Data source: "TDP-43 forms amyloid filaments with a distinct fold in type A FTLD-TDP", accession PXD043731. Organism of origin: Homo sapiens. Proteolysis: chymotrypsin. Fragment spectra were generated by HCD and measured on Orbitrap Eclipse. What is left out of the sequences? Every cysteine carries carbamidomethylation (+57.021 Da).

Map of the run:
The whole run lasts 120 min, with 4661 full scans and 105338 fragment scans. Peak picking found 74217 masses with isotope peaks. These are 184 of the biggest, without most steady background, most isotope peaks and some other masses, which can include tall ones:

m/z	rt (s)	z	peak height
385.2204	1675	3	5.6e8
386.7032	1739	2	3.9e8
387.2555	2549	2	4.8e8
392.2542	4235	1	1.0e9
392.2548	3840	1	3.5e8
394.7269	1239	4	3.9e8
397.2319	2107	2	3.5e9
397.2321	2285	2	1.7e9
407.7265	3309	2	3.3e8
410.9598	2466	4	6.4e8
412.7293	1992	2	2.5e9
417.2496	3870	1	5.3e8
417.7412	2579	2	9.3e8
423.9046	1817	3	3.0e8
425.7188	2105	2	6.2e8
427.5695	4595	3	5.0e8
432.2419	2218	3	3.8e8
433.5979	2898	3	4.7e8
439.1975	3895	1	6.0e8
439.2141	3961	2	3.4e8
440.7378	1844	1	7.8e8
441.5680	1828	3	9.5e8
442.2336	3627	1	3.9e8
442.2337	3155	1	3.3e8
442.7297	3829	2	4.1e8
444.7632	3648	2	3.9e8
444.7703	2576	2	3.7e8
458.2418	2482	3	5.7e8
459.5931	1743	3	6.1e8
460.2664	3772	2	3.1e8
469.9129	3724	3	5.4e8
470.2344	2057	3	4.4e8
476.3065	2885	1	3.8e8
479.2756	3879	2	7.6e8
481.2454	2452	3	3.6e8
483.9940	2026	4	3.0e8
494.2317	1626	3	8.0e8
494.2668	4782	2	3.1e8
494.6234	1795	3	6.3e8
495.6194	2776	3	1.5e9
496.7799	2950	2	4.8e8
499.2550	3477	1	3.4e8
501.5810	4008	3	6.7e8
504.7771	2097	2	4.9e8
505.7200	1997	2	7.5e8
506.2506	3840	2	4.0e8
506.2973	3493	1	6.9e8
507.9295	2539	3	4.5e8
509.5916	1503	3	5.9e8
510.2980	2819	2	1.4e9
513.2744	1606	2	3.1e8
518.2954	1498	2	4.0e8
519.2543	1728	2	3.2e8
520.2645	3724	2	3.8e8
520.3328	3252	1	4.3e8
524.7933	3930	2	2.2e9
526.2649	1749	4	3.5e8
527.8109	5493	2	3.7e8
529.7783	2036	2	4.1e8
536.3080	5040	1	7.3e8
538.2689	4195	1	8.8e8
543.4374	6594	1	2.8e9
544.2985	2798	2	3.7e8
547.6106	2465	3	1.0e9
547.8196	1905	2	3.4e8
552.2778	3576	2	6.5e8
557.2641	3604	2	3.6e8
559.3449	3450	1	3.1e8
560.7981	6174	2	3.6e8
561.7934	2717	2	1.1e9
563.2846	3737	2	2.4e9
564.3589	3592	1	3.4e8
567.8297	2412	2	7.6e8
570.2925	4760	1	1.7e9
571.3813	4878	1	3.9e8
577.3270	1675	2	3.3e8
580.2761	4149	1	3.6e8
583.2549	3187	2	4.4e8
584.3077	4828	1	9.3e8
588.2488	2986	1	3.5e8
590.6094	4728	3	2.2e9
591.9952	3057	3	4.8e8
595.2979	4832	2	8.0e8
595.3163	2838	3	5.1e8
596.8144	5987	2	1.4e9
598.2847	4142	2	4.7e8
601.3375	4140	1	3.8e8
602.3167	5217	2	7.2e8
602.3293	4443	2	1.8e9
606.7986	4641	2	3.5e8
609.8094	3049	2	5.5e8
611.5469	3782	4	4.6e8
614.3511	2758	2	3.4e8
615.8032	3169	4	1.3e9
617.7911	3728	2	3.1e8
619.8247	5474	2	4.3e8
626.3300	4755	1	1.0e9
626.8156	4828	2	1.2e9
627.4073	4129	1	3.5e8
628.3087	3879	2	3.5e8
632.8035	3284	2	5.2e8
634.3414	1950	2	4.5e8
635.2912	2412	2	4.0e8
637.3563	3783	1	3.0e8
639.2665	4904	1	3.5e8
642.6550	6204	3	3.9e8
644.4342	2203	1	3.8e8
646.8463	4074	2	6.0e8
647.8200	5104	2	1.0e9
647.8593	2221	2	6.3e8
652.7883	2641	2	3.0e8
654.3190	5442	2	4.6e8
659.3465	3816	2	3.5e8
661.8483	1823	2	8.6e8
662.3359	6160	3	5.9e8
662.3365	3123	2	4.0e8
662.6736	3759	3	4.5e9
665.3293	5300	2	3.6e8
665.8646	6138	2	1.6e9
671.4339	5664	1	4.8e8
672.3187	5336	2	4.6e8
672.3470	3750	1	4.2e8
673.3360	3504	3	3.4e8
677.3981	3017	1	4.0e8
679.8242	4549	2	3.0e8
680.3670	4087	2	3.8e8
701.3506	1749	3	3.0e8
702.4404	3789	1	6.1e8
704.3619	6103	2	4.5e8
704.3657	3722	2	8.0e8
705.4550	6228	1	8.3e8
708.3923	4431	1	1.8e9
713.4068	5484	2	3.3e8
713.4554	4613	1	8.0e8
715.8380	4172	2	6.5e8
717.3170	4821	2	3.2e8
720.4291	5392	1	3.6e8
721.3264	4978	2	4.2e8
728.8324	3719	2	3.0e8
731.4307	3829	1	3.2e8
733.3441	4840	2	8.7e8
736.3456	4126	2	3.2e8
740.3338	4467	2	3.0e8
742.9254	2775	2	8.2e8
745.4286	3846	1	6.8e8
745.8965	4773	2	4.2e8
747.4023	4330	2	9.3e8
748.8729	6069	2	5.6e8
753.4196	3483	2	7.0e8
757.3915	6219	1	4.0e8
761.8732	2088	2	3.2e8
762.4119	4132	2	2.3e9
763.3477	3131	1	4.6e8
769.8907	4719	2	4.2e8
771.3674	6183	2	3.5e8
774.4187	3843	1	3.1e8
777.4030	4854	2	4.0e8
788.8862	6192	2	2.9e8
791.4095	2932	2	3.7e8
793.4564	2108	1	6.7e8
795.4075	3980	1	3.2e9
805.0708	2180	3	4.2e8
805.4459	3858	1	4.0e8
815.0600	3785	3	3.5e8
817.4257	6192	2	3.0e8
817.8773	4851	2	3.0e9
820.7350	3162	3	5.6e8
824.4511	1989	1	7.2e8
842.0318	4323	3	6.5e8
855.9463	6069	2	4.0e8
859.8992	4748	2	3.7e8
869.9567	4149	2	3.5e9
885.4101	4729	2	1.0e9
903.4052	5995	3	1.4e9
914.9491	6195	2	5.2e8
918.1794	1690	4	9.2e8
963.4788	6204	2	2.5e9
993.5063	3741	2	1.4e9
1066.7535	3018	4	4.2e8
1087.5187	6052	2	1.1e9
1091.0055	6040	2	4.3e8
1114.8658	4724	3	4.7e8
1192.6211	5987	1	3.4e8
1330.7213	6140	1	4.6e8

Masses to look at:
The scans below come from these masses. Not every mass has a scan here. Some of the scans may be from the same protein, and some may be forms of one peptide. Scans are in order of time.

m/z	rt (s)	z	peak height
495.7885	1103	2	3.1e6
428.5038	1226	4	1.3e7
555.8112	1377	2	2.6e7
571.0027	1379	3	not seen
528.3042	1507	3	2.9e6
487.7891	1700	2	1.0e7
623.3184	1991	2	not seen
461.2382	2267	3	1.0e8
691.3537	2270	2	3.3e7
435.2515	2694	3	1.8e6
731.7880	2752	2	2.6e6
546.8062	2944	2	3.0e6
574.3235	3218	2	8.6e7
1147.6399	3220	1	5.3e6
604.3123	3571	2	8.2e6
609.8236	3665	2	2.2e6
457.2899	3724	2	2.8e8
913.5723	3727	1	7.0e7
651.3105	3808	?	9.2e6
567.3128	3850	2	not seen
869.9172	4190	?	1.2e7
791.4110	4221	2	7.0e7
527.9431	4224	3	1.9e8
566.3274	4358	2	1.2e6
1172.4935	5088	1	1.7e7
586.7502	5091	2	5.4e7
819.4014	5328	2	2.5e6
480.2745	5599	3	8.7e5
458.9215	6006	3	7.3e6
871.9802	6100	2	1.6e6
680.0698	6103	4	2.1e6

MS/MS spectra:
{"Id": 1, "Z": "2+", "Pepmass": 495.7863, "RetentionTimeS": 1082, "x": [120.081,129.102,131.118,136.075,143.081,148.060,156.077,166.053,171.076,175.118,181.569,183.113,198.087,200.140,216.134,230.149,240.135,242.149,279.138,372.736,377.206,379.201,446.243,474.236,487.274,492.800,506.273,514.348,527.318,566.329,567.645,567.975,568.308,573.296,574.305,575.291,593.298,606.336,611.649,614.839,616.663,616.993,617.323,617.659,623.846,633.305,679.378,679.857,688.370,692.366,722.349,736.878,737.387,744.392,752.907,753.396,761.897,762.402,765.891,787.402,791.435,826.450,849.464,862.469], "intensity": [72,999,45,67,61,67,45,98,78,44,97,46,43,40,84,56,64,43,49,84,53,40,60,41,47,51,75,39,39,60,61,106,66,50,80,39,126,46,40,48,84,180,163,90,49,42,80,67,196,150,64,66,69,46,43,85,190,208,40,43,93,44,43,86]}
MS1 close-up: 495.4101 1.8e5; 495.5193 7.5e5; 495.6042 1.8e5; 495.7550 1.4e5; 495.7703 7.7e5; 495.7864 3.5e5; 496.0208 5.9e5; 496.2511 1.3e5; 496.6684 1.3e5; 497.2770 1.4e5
Candidates:
1) KAVVGEKIM[+15.9949] - 90%
Protein: Syntaxin-binding protein 1 (STXBP1, P61764)
Labelled peaks:
mz,ion
166.053,y1 +M[+15.9949]
279.138,y2 +I
593.298,y5 +GEK
692.366,y6 +V
791.435,y7 +V
862.469,y8 +A
200.140,b2 +KA
575.291,y5-H2O
183.113,b2-NH3
566.329,b6-H2O
487.274,precursor-NH3^2

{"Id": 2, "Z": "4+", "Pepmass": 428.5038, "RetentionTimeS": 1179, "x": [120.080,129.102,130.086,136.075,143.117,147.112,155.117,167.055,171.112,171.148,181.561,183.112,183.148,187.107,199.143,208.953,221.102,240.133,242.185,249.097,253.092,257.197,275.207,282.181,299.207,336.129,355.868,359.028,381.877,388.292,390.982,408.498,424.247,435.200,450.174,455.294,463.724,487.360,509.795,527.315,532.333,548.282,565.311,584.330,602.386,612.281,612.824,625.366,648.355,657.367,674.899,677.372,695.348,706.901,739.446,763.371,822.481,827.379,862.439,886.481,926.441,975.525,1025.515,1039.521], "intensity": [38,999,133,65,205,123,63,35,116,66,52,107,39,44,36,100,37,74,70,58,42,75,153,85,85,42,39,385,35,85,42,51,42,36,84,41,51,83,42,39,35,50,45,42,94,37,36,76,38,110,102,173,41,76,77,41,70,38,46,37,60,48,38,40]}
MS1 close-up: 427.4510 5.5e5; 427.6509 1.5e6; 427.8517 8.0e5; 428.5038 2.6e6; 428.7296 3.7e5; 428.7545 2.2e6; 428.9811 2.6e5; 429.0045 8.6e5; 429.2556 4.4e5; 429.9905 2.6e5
Candidates:
1) KAVVGEKIM[+15.9949]HDVIKK - 99%
Protein: Syntaxin-binding protein 1 (STXBP1, P61764)
Labelled peaks:
mz,ion
147.112,y1 +K
275.207,y2 +K
388.292,y3 +I
487.360,y4 +V
602.386,y5 +D
739.446,y6 +H
886.481,y7 +M[+15.9949]
657.367,y11^2
706.901,y12^2 +V
299.207,b3 +KAV
455.294,b5 +VG
612.824,b11^2
129.102,y1-H2O
130.086,y1-NH3
257.197,y2-H2O
822.481,y7-CH4SO
625.366,y11-CH4SO^2
648.355,y11-H2O^2
674.899,y12-CH4SO^2
183.112,b2-NH3
282.181,b3-NH3
424.247,precursor-NH3^4

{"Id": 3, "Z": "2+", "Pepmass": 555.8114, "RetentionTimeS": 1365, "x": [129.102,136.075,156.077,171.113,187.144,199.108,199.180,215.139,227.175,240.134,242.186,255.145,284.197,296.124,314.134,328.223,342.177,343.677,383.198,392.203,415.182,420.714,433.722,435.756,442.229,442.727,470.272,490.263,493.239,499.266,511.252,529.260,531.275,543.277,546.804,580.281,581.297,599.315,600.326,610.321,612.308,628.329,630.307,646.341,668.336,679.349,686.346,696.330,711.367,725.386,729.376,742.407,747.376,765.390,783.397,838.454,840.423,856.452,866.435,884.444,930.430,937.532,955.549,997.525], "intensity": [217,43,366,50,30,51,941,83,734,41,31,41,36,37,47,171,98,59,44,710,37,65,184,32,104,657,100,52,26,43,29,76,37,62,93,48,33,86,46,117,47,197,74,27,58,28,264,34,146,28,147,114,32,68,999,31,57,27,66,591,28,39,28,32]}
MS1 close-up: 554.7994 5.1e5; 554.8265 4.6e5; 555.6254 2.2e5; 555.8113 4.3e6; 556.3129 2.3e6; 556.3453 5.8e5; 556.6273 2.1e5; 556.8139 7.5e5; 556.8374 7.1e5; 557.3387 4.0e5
Candidates:
1) LITPSEKSVH - 99%
Protein: Syntaxin-binding protein 1 (STXBP1, P61764)
Labelled peaks:
mz,ion
156.077,y1 +H
255.145,y2 +V
342.177,y3 +S
470.272,y4 +K
599.315,y5 +E
686.346,y6 +S
343.677,y6^2
783.397,y7 +P
392.203,y7^2
884.444,y8 +T
442.727,y8^2
997.525,y9 +I
499.266,y9^2
227.175,b2 +LI
328.223,b3 +T
955.549,b9
668.336,y6-H2O
765.390,y7-H2O
383.198,y7-H2O^2
866.435,y8-H2O
433.722,y8-H2O^2
490.263,y9-H2O^2
937.532,b9-H2O
199.180,a2
546.804,precursor-H2O^2
171.113,internal-TP-CO
187.144,internal-IT-CO
199.108,internal-TP
215.139,internal-IT
296.124,internal-PSE-H2O
314.134,internal-PSE
415.182,internal-TPSE
442.229,internal-PSEK
529.260,internal-PSEKS
628.329,internal-PSEKSV

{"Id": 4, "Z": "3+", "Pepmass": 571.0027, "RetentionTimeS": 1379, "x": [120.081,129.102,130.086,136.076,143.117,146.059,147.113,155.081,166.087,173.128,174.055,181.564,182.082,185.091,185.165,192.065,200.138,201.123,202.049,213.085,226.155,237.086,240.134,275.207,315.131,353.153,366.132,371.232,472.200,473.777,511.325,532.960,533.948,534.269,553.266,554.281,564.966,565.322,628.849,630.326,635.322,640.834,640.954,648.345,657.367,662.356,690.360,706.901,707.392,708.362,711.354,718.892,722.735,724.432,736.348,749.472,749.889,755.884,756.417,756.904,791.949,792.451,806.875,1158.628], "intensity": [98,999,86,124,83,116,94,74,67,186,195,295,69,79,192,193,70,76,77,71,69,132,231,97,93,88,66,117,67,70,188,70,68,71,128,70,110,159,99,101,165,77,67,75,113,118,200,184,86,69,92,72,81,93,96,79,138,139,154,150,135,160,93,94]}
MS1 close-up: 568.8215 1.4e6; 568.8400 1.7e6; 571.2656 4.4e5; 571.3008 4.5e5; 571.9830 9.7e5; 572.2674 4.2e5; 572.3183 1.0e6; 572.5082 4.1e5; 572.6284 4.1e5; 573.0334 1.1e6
The same neutral mass as scan 2, in a different charge state, but 3 min later. Shared peaks include that scan's y1, y2, y11^2 and y12^2.
Candidates:
1) KAVVGEKIM[+15.9949]HDVIKK - 98%
Protein: Syntaxin-binding protein 1 (STXBP1, P61764)
Labelled peaks:
mz,ion
147.113,y1 +K
275.207,y2 +K
628.849,y10^2
657.367,y11^2 +G
706.901,y12^2 +V
791.949,y14^2 +AV
200.138,b2 +KA
662.356,b12^2
718.892,b13^2 +I
129.102,y1-H2O
130.086,y1-NH3
565.322,precursor-NH3^3
792.451,y14^2 M+1

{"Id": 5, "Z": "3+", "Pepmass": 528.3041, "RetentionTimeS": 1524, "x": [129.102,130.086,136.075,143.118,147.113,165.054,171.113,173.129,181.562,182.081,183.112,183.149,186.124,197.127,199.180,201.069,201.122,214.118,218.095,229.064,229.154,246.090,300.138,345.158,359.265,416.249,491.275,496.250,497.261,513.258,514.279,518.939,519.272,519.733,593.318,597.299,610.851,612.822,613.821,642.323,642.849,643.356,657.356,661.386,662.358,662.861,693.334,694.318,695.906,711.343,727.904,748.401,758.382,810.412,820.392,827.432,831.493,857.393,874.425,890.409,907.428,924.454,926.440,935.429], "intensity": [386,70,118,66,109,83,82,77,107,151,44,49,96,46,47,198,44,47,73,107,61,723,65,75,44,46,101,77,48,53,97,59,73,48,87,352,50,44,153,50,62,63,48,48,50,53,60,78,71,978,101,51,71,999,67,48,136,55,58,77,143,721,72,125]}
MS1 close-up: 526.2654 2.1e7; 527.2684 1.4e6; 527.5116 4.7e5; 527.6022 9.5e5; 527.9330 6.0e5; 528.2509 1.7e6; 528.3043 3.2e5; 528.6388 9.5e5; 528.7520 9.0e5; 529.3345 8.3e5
Against scan 2, this peptide measures about 128.10 Da lighter. Recurring here: that scan's b11^2 and y1. Moved by the same mass, divided by the ion's charge: scan 2's y4 to 359.265 (y3 here), y7 to 758.382 (y6 here), y11^2 to 593.318 (y10^2 here), y12^2 to 642.849 (y11^2 here).
Candidates:
1) KAVVGEKIM[+15.9949]HDVIK - 90%
Protein: Syntaxin-binding protein 1 (STXBP1, P61764)
Labelled peaks:
mz,ion
147.113,y1 +K
359.265,y3 +VI
758.382,y6 +M[+15.9949]HD
593.318,y10^2
642.849,y11^2 +V
727.904,y13^2 +AV
612.822,b11^2
662.358,b12^2 +V
129.102,y1-H2O
130.086,y1-NH3
491.275,y8-H2O^2
610.851,y11-CH4SO^2
695.906,y13-CH4SO^2
183.112,b2-NH3
643.356,y11^2 M+1
662.861,b12^2 M+1

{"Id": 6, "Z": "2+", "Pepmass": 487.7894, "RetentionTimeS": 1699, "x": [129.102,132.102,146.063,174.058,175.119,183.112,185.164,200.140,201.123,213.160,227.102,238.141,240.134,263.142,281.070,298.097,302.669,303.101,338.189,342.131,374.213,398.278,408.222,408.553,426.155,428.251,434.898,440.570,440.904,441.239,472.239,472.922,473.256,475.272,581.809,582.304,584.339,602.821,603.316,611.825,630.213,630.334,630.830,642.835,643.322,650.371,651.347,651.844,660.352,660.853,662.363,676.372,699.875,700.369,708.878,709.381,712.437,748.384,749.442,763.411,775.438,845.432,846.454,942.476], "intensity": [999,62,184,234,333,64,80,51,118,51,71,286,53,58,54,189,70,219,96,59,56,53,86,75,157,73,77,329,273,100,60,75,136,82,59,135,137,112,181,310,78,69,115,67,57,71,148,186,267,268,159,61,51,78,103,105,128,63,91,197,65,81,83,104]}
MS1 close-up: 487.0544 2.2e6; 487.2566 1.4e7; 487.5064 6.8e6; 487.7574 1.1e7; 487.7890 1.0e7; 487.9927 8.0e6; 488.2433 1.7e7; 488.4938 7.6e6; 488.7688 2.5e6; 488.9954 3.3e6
Relative to scan 1, this peptide measures about 15.99 Da lighter. Shared peaks include that scan's b2. Moved by the same mass: that scan's y2 to 263.142, y6 to 676.372, y7 to 775.438.
Candidates:
1) KAVVGEKIM - 90%
Protein: Syntaxin-binding protein 1 (STXBP1, P61764)
Labelled peaks:
mz,ion
263.142,y2 +IM
676.372,y6
775.438,y7 +V
200.140,b2 +KA
398.278,b4 +VV
584.339,b6 +GE
712.437,b7 +K
374.213,y3-NH3
183.112,b2-NH3

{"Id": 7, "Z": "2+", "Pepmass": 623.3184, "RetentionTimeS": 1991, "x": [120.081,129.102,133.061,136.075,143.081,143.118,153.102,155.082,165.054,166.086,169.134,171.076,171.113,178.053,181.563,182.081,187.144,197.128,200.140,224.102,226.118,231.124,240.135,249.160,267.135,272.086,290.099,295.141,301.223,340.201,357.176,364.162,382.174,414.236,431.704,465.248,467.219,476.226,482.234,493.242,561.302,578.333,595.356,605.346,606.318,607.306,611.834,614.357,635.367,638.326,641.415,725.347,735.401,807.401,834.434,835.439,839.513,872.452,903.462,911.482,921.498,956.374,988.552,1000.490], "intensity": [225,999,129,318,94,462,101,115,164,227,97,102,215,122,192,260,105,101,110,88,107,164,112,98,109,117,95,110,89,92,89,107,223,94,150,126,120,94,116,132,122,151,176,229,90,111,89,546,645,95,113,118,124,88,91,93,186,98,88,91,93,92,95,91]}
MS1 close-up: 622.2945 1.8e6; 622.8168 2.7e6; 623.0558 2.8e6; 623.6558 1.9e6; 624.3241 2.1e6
Candidates:
1) GISDHKPVSGTF with an M+1 precursor - 99%
Protein: Inositol polyphosphate 5-phosphatase K (INPP5K, Q9BT40)
Labelled peaks:
mz,ion
166.086,y1 +F
267.135,y2 +T
607.306,y6
735.401,y7 +K
872.452,y8 +H
171.113,b2 +GI
638.326,b6
834.434,b8 +PV
153.102,b2-H2O
240.135,b3-H2O
903.462,b9-H2O
143.118,a2
120.081,immonium F
835.439,b8 M+1

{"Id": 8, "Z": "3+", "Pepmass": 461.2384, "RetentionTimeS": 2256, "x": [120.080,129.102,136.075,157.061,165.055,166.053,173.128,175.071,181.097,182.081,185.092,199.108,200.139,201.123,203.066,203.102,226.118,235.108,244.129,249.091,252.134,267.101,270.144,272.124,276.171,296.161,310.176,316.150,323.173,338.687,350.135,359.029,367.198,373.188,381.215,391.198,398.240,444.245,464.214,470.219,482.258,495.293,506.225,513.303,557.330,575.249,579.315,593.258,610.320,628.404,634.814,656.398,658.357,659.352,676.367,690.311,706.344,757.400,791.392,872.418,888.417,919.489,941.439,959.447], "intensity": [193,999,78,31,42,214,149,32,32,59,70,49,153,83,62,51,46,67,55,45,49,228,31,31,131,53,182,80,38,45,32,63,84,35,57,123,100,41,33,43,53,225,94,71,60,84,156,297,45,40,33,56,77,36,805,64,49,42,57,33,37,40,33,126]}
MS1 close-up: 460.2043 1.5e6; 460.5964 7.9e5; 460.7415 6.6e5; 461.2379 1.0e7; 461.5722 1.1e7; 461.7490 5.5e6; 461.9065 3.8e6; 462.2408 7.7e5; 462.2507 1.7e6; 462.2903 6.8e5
Candidates:
1) ISDFKDPPTAKY - 99%
Protein: Syntaxin-binding protein 1 (STXBP1, P61764)
Labelled peaks:
mz,ion
182.081,y1 +Y
310.176,y2 +K
381.215,y3 +A
482.258,y4 +T
579.315,y5 +P
676.367,y6 +P
338.687,y6^2
791.392,y7 +D
919.489,y8 +K
634.814,y11^2 +SDF
201.123,b2 +IS
316.150,b3 +D
296.161,b5^2 +FK
706.344,b6 +D
658.357,y6-H2O
173.128,a2
252.134,internal-PTA-H2O
270.144,internal-PTA
350.135,internal-SDF
367.198,internal-PPTA
391.198,internal-DFK
398.240,internal-PTAK
495.293,internal-PPTAK
506.225,internal-DFKD
120.080,immonium F
136.075,immonium Y

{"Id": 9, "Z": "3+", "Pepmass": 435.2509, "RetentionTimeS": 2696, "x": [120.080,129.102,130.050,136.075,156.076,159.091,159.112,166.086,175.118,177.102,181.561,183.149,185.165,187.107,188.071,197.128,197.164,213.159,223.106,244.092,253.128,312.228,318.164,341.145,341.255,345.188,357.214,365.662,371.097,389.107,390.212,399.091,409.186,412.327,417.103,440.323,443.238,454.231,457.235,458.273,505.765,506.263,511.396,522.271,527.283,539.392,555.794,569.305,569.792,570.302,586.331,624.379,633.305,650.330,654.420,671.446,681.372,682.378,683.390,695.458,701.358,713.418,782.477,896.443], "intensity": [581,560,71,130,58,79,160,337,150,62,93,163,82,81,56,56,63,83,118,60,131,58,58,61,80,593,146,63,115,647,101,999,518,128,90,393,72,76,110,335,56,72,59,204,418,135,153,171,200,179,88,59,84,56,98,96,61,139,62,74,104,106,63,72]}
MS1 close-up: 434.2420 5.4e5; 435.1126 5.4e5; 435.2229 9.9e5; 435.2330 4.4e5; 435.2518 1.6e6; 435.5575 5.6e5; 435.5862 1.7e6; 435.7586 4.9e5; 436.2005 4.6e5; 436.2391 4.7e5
Candidates:
1) KVLVVDQLSM[+15.9949]R - 99%
Protein: Syntaxin-binding protein 1 (STXBP1, P61764)
Labelled peaks:
mz,ion
175.118,y1 +R
409.186,y3 +SM[+15.9949]
522.271,y4 +L
650.330,y5 +Q
341.255,b3 +KVL
440.323,b4 +V
539.392,b5 +V
654.420,b6 +D
782.477,b7 +Q
345.188,y3-CH4SO
458.273,y4-CH4SO
253.128,y4-NH3^2
586.331,y5-CH4SO
633.305,y5-NH3
701.358,y6-CH4SO
412.327,a4
511.396,a5

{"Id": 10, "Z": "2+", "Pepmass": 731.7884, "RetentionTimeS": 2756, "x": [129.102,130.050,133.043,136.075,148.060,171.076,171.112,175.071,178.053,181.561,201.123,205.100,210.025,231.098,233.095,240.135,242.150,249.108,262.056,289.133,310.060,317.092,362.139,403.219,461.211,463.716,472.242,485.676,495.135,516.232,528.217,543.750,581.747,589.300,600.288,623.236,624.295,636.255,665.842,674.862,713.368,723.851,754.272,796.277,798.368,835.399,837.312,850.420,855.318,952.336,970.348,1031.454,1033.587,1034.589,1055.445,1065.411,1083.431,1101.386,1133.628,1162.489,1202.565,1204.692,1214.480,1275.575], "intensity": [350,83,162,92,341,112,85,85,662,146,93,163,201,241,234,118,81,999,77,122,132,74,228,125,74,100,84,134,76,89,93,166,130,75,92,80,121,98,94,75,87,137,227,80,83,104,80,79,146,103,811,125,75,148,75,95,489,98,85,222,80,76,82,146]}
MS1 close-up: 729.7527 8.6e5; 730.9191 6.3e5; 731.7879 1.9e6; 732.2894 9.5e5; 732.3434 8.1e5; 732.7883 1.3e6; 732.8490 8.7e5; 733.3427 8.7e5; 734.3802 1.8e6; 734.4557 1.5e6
Candidates:
1) SSCCKMTDIMTE - 99%
Protein: Syntaxin-binding protein 1 (STXBP1, P61764)
Labelled peaks:
mz,ion
148.060,y1 +E
249.108,y2 +T
175.071,b2 +SS
495.135,b4 +CC
623.236,b5 +K
754.272,b6 +M
855.318,b7 +T
970.348,b8 +D
485.676,b8^2
1083.431,b9 +I
1214.480,b10 +M
130.050,y1-H2O
231.098,y2-H2O
362.139,y3-H2O
317.092,b3-H2O
837.312,b7-H2O
952.336,b8-H2O
1065.411,b9-H2O
205.100,internal-MT-CO
233.095,internal-MT
289.133,internal-CK
461.211,internal-MTDI
133.043,immonium C(cam)

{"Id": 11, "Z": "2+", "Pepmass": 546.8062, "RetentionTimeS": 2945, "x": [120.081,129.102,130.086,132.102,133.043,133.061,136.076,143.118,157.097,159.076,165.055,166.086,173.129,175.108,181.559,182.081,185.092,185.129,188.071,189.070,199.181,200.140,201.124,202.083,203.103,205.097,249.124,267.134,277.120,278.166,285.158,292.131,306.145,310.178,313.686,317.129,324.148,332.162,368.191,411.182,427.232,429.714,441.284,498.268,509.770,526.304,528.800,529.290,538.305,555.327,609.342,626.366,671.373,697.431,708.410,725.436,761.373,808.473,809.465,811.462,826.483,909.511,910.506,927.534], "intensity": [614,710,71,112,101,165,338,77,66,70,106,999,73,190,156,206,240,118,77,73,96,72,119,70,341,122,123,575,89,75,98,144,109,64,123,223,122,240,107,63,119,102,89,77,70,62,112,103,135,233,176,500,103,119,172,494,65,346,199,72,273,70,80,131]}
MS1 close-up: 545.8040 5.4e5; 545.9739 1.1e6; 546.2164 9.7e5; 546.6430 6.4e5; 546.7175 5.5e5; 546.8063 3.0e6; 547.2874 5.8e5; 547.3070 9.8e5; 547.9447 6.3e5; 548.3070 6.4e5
Candidates:
1) KALQNAVTTF - 99%
Protein: Hepatocyte growth factor-regulated tyrosine kinase substrate (HGS, O14964)
Labelled peaks:
mz,ion
166.086,y1 +F
267.134,y2 +T
200.140,b2 +KA
441.284,b4 +LQ
555.327,b5 +N
278.166,b5^2
626.366,b6 +A
313.686,b6^2
725.436,b7 +V
826.483,b8 +T
927.534,b9 +T
249.124,y2-H2O
538.305,b5-NH3
609.342,b6-NH3
708.410,b7-NH3
808.473,b8-H2O
809.465,b8-NH3
909.511,b9-H2O
910.506,b9-NH3
173.129,internal-VT-CO
175.108,internal-TT-CO
185.092,internal-TT-H2O
185.129,internal-AL
201.124,internal-VT
203.103,internal-TT
285.158,internal-NAV
427.232,internal-ALQN
120.081,immonium F

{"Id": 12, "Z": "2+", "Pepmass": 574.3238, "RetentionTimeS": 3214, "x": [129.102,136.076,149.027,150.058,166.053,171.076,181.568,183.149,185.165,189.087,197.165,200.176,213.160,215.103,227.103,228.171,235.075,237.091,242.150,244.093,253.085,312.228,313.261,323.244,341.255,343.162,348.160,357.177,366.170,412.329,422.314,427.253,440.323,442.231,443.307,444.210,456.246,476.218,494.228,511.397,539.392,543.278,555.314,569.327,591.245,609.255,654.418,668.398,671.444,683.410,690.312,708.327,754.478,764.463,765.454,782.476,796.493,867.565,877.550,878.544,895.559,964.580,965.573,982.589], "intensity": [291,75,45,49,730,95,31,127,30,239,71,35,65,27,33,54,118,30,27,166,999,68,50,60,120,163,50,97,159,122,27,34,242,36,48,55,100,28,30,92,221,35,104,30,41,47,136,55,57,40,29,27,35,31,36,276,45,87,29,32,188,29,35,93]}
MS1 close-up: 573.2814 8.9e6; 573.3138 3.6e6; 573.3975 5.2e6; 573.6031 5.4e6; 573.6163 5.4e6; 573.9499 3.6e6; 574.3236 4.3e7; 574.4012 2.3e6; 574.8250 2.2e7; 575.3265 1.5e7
Relative to scan 9, the neutral mass is about 156.10 Da lighter. Shared peaks include scan 9's b3, b4, b5, b6 and b7. Moved by the same mass: that scan's y3 to 253.085 (y2 here), y4 to 366.170 (y3 here), y5 to 494.228 (y4 here).
Candidates:
1) KVLVVDQLSM[+15.9949] - 99%
Protein: Syntaxin-binding protein 1 (STXBP1, P61764)
Labelled peaks:
mz,ion
166.053,y1 +M[+15.9949]
253.085,y2 +S
366.170,y3 +L
494.228,y4 +Q
609.255,y5 +D
708.327,y6 +V
228.171,b2 +KV
341.255,b3 +L
440.323,b4 +V
539.392,b5 +V
654.418,b6 +D
782.476,b7 +Q
895.559,b8 +L
982.589,b9 +S
189.087,y2-CH4SO
235.075,y2-H2O
348.160,y3-H2O
476.218,y4-H2O
591.245,y5-H2O
690.312,y6-H2O
323.244,b3-H2O
422.314,b4-H2O
764.463,b7-H2O
765.454,b7-NH3
877.550,b8-H2O
964.580,b9-H2O
965.573,b9-NH3
200.176,a2
313.261,a3
412.329,a4
511.397,a5
754.478,a7
867.565,a8
185.165,internal-VL-CO
213.160,internal-VL
215.103,internal-VD
242.150,internal-QL
244.093,internal-DQ
312.228,internal-VLV
343.162,internal-VDQ
357.177,internal-DQL
427.253,internal-LVVD
442.231,internal-VVDQ
444.210,internal-DQLS
456.246,internal-VDQL

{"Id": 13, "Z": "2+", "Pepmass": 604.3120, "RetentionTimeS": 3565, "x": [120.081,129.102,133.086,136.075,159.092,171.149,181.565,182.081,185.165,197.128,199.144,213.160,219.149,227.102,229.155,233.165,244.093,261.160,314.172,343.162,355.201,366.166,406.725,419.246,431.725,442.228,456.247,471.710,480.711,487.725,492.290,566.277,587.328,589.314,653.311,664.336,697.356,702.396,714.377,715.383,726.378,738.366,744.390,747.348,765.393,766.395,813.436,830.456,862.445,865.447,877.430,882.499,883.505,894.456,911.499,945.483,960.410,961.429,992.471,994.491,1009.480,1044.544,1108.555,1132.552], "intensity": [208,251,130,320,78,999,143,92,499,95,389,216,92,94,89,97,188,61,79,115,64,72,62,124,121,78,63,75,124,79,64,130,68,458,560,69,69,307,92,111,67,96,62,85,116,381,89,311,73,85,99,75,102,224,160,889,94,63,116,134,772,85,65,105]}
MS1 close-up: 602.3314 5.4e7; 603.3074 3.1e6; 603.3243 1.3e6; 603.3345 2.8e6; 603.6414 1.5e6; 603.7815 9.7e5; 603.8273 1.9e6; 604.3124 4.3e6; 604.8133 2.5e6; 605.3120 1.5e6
Candidates:
1) VVDQLSM[+15.9949]RML - 95%
Protein: Syntaxin-binding protein 1 (STXBP1, P61764)
Labelled peaks:
mz,ion
419.246,y3 +RML
566.277,y4 +M[+15.9949]
653.311,y5 +S
766.395,y6 +L
894.456,y7 +Q
1009.480,y8 +D
1108.555,y9 +V
199.144,b2 +VV
314.172,b3 +D
442.228,b4 +Q
945.483,b8
589.314,y5-CH4SO
702.396,y6-CH4SO
830.456,y7-CH4SO
877.430,y7-NH3
171.149,a2
244.093,internal-DQ
343.162,internal-VDQ
456.247,internal-VDQL

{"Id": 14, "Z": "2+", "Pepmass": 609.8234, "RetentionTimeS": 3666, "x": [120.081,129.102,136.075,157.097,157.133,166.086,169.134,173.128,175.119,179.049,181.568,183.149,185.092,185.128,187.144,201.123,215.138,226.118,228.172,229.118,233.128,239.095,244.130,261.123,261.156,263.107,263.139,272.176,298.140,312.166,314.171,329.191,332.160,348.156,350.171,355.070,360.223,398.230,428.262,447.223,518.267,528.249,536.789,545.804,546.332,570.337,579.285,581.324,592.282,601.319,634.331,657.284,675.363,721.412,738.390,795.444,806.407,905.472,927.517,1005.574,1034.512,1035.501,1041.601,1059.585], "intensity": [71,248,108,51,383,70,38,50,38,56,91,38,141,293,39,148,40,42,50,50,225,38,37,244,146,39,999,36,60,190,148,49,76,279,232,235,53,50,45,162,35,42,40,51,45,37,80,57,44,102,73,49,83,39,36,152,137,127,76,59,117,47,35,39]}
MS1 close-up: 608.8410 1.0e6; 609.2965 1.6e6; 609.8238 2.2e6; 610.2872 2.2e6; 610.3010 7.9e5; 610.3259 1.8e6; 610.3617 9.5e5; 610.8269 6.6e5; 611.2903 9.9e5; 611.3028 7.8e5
Candidates:
1) ALEVMESVVKN - 99%
Protein: Hepatocyte growth factor-regulated tyrosine kinase substrate (HGS, O14964)
Labelled peaks:
mz,ion
261.156,y2 +KN
360.223,y3 +V
675.363,y6 +ESV
806.407,y7 +M
905.472,y8 +V
1034.512,y9 +E
185.128,b2 +AL
314.171,b3 +E
244.130,y2-NH3
157.133,a2

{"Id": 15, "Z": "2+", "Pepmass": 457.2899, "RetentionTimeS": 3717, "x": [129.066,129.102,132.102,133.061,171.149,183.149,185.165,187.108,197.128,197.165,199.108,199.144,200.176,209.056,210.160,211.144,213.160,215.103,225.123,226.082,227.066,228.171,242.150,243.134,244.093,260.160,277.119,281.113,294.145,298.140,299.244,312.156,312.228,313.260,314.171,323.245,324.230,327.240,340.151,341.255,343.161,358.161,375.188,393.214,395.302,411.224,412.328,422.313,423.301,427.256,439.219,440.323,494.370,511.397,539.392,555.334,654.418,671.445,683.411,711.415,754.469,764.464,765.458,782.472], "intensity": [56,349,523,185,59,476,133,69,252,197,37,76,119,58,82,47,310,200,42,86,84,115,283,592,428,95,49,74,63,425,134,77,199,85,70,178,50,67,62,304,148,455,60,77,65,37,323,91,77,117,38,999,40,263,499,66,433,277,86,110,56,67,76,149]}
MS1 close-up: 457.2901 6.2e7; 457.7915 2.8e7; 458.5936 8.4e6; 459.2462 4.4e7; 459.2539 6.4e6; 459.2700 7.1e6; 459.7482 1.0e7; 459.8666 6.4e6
Relative to scan 12, this peptide measures about 234.07 Da lighter. The peaks in common include scan 12's b2, b3, b4, b5, b6 and b7. Moved by the same mass: that scan's y3 to 132.102 (y1 here), y4 to 260.160 (y2 here), y5 to 375.188 (y3 here).
Candidates:
1) KVLVVDQL - 99%
Protein: Syntaxin-binding protein 1 (STXBP1, P61764)
Labelled peaks:
mz,ion
132.102,y1 +L
260.160,y2 +Q
375.188,y3 +D
228.171,b2 +KV
341.255,b3 +L
440.323,b4 +V
539.392,b5 +V
654.418,b6 +D
782.472,b7 +Q
242.150,y2-H2O
243.134,y2-NH3
358.161,y3-NH3
210.160,b2-H2O
211.144,b2-NH3
323.245,b3-H2O
324.230,b3-NH3
422.313,b4-H2O
423.301,b4-NH3
764.464,b7-H2O
765.458,b7-NH3
200.176,a2
313.260,a3
412.328,a4
511.397,a5
171.149,internal-VV-CO
185.165,internal-VL-CO
187.108,internal-VD-CO
199.144,internal-VV
213.160,internal-VL
215.103,internal-VD
244.093,internal-DQ
312.228,internal-VLV
314.171,internal-VVD
343.161,internal-VDQ
427.256,internal-LVVD

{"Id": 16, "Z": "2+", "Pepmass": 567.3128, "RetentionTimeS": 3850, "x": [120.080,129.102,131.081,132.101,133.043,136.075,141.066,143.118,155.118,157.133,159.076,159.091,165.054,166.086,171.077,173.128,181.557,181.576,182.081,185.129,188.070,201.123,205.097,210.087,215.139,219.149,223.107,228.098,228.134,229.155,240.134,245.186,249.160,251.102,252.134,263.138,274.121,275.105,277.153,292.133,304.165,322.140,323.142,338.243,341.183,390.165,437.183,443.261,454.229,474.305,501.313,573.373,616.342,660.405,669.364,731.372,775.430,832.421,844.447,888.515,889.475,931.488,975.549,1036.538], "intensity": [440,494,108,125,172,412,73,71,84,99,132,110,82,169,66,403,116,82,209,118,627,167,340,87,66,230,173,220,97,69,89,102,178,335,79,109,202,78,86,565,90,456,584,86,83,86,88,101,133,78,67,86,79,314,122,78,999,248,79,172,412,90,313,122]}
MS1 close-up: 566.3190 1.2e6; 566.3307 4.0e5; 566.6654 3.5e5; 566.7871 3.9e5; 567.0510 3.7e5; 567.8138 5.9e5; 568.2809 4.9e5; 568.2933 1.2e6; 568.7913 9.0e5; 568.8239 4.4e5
Candidates:
1) GTSIDSVRSVL - 99%
Protein: MAGUK p55 subfamily member 7 (MPP7, Q5T2T1)
Labelled peaks:
mz,ion
132.101,y1 +L
474.305,y4 +RSV
573.373,y5 +V
660.405,y6 +S
775.430,y7 +D
888.515,y8 +I
975.549,y9 +S
159.076,b2 +GT
141.066,b2-H2O
228.098,b3-H2O
341.183,b4-H2O
131.081,a2

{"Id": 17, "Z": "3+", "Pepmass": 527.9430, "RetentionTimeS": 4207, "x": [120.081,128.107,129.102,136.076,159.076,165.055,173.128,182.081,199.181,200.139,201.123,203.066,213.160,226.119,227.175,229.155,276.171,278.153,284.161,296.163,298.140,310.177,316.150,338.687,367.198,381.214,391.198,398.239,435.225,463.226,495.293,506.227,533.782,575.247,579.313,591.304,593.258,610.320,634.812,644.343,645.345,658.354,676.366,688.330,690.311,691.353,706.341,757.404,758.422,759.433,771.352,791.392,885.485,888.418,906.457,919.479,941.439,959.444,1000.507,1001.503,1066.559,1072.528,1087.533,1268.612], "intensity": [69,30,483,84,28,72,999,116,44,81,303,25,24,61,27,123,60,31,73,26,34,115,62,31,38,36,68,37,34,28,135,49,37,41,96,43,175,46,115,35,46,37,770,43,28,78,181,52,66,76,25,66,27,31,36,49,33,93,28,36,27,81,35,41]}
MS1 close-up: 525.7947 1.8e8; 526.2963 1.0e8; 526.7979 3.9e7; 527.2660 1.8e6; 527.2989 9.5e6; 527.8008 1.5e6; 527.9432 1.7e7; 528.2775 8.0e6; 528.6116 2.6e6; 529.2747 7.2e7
Against scan 8, the neutral mass is about 200.11 Da heavier. Shared peaks include scan 8's y1, y2, y3, y5, y6, y6^2, y7 and y11^2. Shifted by that mass: scan 8's b6 to 906.457 (b8 here).
Candidates:
1) SLISDFKDPPTAKY - 99%
Protein: Syntaxin-binding protein 1 (STXBP1, P61764)
Labelled peaks:
mz,ion
182.081,y1 +Y
310.177,y2 +K
381.214,y3 +A
579.313,y5 +PT
676.366,y6 +P
338.687,y6^2
791.392,y7 +D
1066.559,y9 +FK
533.782,y9^2
1268.612,y11 +SD
634.812,y11^2
691.353,y12^2 +I
201.123,b2 +SL
906.457,b8
658.354,y6-H2O
173.128,a2
199.181,internal-LI-CO
200.139,internal-AK
203.066,internal-SD
227.175,internal-LI
276.171,internal-FK
298.140,internal-ISD-H2O
316.150,internal-ISD
367.198,internal-PPTA
391.198,internal-DFK
398.239,internal-PTAK
495.293,internal-PPTAK
506.227,internal-DFKD
120.081,immonium F
136.076,immonium Y

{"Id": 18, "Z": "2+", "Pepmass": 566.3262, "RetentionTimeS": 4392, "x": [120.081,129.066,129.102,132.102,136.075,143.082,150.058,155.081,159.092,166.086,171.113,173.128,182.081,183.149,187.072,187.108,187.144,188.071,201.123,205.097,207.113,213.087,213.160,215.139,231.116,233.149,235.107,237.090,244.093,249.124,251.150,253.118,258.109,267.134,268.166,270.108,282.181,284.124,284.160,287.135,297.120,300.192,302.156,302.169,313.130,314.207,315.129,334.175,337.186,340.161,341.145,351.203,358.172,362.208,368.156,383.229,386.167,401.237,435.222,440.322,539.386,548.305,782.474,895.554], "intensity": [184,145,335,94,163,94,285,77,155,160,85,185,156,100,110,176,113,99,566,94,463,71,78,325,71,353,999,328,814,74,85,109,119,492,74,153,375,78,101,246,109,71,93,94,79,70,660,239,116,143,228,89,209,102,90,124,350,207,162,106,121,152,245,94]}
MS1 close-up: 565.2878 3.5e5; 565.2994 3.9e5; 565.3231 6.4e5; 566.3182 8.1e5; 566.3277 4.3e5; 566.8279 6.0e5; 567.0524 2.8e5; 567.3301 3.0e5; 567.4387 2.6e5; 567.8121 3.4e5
Relative to scan 12, the neutral mass is about 16.00 Da lighter. Recurring here: that scan's b4, b5, b7 and b8. Moved by the same mass: scan 12's y1 to 150.058, y2 to 237.090.
Candidates:
1) KVLVVDQLSM - 85%
Protein: Syntaxin-binding protein 1 (STXBP1, P61764)
Labelled peaks:
mz,ion
150.058,y1 +M
237.090,y2 +S
440.322,b4
539.386,b5 +V
782.474,b7 +DQ
895.554,b8 +L
383.229,b7-NH3^2

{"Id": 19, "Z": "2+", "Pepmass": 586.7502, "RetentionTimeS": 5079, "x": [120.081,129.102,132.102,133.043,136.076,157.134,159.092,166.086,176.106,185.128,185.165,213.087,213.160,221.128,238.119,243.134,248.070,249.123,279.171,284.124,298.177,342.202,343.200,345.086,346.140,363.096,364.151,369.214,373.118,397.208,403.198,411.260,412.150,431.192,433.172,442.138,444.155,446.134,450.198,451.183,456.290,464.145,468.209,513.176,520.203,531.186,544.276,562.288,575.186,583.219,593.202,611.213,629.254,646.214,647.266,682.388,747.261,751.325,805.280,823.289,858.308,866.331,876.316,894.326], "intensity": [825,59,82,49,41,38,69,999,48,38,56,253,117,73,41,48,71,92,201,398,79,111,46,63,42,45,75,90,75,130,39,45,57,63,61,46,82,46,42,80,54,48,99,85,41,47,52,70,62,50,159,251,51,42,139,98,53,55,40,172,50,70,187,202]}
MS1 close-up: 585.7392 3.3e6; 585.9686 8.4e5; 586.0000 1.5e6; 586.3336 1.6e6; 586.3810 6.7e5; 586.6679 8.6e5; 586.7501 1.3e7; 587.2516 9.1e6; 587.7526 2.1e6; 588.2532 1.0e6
Candidates:
1) FTDSCPDALF - 99%
Protein: Syntaxin-binding protein 1 (STXBP1, P61764)
Labelled peaks:
mz,ion
166.086,y1 +F
279.171,y2 +L
562.288,y5 +PDA
249.123,b2 +FT
364.151,b3 +D
451.183,b4 +S
611.213,b5 +C
823.289,b7 +PD
894.326,b8 +A
544.276,y5-H2O
346.140,b3-H2O
433.172,b4-H2O
593.202,b5-H2O
805.280,b7-H2O
876.316,b8-H2O
221.128,a2
583.219,a5
866.331,a8
157.134,internal-AL-CO
185.128,internal-AL
213.087,internal-PD
248.070,internal-SC
284.124,internal-PDA
345.086,internal-DSC-H2O
363.096,internal-DSC
373.118,internal-CPD
397.208,internal-PDAL
444.155,internal-CPDA
464.145,internal-TDSC
120.081,immonium F
133.043,immonium C(cam)

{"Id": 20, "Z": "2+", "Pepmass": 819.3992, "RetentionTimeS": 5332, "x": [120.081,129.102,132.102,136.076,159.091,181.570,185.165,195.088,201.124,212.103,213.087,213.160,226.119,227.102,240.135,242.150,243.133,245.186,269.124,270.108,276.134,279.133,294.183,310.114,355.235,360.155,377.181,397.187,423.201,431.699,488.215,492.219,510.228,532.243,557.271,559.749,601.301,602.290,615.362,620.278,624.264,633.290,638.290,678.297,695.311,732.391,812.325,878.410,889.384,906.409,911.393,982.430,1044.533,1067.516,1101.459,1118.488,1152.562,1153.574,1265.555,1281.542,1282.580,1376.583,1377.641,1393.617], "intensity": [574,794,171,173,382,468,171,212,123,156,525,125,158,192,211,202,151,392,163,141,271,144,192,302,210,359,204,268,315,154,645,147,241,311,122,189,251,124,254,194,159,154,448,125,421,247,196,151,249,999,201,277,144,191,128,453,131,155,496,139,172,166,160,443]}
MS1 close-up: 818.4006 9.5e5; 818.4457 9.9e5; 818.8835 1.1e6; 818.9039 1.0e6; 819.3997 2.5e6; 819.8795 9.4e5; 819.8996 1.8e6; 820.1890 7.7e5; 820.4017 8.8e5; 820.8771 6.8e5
Candidates:
1) GHDLSQGPNPDFQLL - 99%
Protein: Pyridoxal phosphate homeostasis protein (PLPBP, O94903)
Labelled peaks:
mz,ion
132.102,y1 +L
245.186,y2 +L
732.391,y6
195.088,b2 +GH
310.114,b3 +D
423.201,b4 +L
510.228,b5 +S
638.290,b6 +Q
695.311,b7 +G
906.409,b9 +PN
1118.488,b11 +PD
559.749,b11^2
1265.555,b12 +F
633.290,b12^2
1393.617,b13 +Q
355.235,y3-H2O
492.219,b5-H2O
620.278,b6-H2O
889.384,b9-NH3
1101.459,b11-NH3
1376.583,b13-NH3
878.410,a9
201.124,internal-LS
212.103,internal-PN
213.087,internal-PD
242.150,internal-QL
269.124,internal-GPN
276.134,internal-FQ
360.155,internal-PDF
488.215,internal-PDFQ
601.301,internal-PDFQL
120.081,immonium F

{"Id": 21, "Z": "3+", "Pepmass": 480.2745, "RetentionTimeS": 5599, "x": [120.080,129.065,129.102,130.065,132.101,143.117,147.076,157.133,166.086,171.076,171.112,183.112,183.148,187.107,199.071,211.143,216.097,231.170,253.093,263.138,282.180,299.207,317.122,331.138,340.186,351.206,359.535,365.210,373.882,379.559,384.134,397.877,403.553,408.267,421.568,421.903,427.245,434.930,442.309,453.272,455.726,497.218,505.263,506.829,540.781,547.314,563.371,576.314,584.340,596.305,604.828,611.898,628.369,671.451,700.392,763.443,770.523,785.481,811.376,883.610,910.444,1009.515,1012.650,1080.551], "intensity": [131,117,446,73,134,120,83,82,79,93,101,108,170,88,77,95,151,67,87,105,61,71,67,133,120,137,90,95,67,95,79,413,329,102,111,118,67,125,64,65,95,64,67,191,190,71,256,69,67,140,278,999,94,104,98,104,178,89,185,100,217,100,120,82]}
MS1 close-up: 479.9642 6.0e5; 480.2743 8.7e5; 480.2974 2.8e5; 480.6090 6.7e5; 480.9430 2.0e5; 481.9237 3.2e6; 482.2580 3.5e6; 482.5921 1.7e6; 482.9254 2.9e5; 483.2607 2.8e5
Candidates:
1) KAVVGEKIMHDVI - 90%
Protein: Syntaxin-binding protein 1 (STXBP1, P61764)
Labelled peaks:
mz,ion
132.101,y1 +I
231.170,y2 +V
299.207,b3 +KAV
584.340,b6 +VGE
547.314,b10^2
604.828,b11^2 +D
183.112,b2-NH3
282.180,b3-NH3
596.305,b11-NH3^2

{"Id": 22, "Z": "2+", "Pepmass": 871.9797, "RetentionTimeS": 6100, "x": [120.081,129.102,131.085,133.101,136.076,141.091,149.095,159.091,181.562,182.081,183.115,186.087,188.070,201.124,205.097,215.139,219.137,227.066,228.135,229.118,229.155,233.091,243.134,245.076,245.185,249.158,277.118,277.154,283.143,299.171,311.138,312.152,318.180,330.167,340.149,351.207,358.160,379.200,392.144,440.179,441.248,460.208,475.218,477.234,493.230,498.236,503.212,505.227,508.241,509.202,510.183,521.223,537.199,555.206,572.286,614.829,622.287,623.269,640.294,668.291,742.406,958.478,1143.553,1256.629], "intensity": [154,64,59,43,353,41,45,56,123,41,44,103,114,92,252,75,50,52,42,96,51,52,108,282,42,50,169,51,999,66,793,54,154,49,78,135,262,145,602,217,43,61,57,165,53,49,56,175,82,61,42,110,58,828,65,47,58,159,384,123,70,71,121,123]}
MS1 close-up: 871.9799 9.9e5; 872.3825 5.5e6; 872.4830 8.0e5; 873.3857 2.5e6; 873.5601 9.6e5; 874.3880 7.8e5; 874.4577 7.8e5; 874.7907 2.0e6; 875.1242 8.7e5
Candidates:
1) GQLSEKVSEQGLIEIL - 90%
Protein: Programmed cell death protein 5 (PDCD5, O14737)
Labelled peaks:
mz,ion
245.185,y2 +IL
186.087,b2 +GQ
299.171,b3 +L
742.406,b7
958.478,b9 +SE
1143.553,b11 +QG
572.286,b11^2
1256.629,b12 +L

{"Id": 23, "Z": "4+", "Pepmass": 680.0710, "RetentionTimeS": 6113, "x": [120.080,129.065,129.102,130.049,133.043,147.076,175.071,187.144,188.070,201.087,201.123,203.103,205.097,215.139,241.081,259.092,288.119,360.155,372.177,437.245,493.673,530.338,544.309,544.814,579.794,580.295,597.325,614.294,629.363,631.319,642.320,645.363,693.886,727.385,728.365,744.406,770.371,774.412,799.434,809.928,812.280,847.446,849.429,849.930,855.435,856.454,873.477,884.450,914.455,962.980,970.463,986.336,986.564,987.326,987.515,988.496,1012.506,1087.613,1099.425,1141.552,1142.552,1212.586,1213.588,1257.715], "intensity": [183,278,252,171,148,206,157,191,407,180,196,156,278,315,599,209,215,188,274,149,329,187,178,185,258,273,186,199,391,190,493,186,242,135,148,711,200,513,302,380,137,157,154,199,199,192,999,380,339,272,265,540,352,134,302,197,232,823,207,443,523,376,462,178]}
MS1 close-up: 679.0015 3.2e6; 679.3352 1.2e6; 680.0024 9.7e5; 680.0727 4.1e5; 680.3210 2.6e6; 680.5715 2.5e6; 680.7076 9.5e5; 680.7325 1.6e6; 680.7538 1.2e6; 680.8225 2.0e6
Candidates:
1) SSCCKM[+15.9949]TDIMTEGITIVEDINKR - 99%
Protein: Syntaxin-binding protein 1 (STXBP1, P61764)
Labelled peaks:
mz,ion
530.338,y4
645.363,y5 +D
774.412,y6 +E
873.477,y7 +V
437.245,y7^2
986.564,y8 +I
1087.613,y9 +T
544.309,y9^2
1257.715,y11 +GI
629.363,y11^2
693.886,y12^2 +E
744.406,y13^2 +T
809.928,y14^2 +M
175.071,b2 +SS
986.336,b8
493.673,b8^2
1099.425,b9 +I
856.454,y7-NH3
147.076,a2
288.119,internal-TEG
133.043,immonium C(cam)
544.814,y9^2 M+1

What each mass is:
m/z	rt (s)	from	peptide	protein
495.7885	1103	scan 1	KAVVGEKIM[+15.9949]	STXBP1
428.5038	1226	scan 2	KAVVGEKIM[+15.9949]HDVIKK	STXBP1
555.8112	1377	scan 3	LITPSEKSVH	STXBP1
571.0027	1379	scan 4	KAVVGEKIM[+15.9949]HDVIKK	STXBP1
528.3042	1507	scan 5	KAVVGEKIM[+15.9949]HDVIK	STXBP1
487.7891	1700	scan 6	KAVVGEKIM	STXBP1
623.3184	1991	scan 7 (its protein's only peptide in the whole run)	GISDHKPVSGTF with an M+1 precursor	INPP5K (rests on one peptide)
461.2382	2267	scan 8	ISDFKDPPTAKY	STXBP1
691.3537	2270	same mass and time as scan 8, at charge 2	ISDFKDPPTAKY	STXBP1
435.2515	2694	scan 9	KVLVVDQLSM[+15.9949]R	STXBP1
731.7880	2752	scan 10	SSCCKMTDIMTE	STXBP1
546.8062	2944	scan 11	KALQNAVTTF	HGS
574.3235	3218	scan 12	KVLVVDQLSM[+15.9949]	STXBP1
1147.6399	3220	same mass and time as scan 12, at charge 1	KVLVVDQLSM[+15.9949]	STXBP1
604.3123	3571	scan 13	VVDQLSM[+15.9949]RML	STXBP1
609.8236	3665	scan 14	ALEVMESVVKN	HGS
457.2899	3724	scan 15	KVLVVDQL	STXBP1
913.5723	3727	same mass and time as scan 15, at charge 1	KVLVVDQL	STXBP1
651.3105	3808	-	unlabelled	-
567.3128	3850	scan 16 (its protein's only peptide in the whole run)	GTSIDSVRSVL	MPP7 (rests on one peptide)
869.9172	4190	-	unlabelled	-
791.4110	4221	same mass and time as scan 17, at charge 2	SLISDFKDPPTAKY	STXBP1
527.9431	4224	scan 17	SLISDFKDPPTAKY	STXBP1
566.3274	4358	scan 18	KVLVVDQLSM	STXBP1
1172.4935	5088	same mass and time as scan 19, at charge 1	FTDSCPDALF	STXBP1
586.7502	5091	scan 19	FTDSCPDALF	STXBP1
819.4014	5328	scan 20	GHDLSQGPNPDFQLL	PLPBP
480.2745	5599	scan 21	KAVVGEKIMHDVI	STXBP1
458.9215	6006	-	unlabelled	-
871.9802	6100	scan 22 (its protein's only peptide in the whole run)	GQLSEKVSEQGLIEIL	PDCD5 (rests on one peptide)
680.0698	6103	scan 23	SSCCKM[+15.9949]TDIMTEGITIVEDINKR	STXBP1

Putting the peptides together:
- Scans 1, 2, 3, 4, 5, 6, 8, 9, 10, 12, 13, 15, 17, 18, 19, 21 and 23: 14 peptides of Syntaxin-binding protein 1 (STXBP1, P61764). These scans cover residues 7-21, 29-64, 76-99 and 106-115 of its 594 residues.
- Scans 11 and 14: 2 peptides of Hepatocyte growth factor-regulated tyrosine kinase substrate (HGS, O14964). These scans cover residues 64-74 and 410-419 of its 777 residues.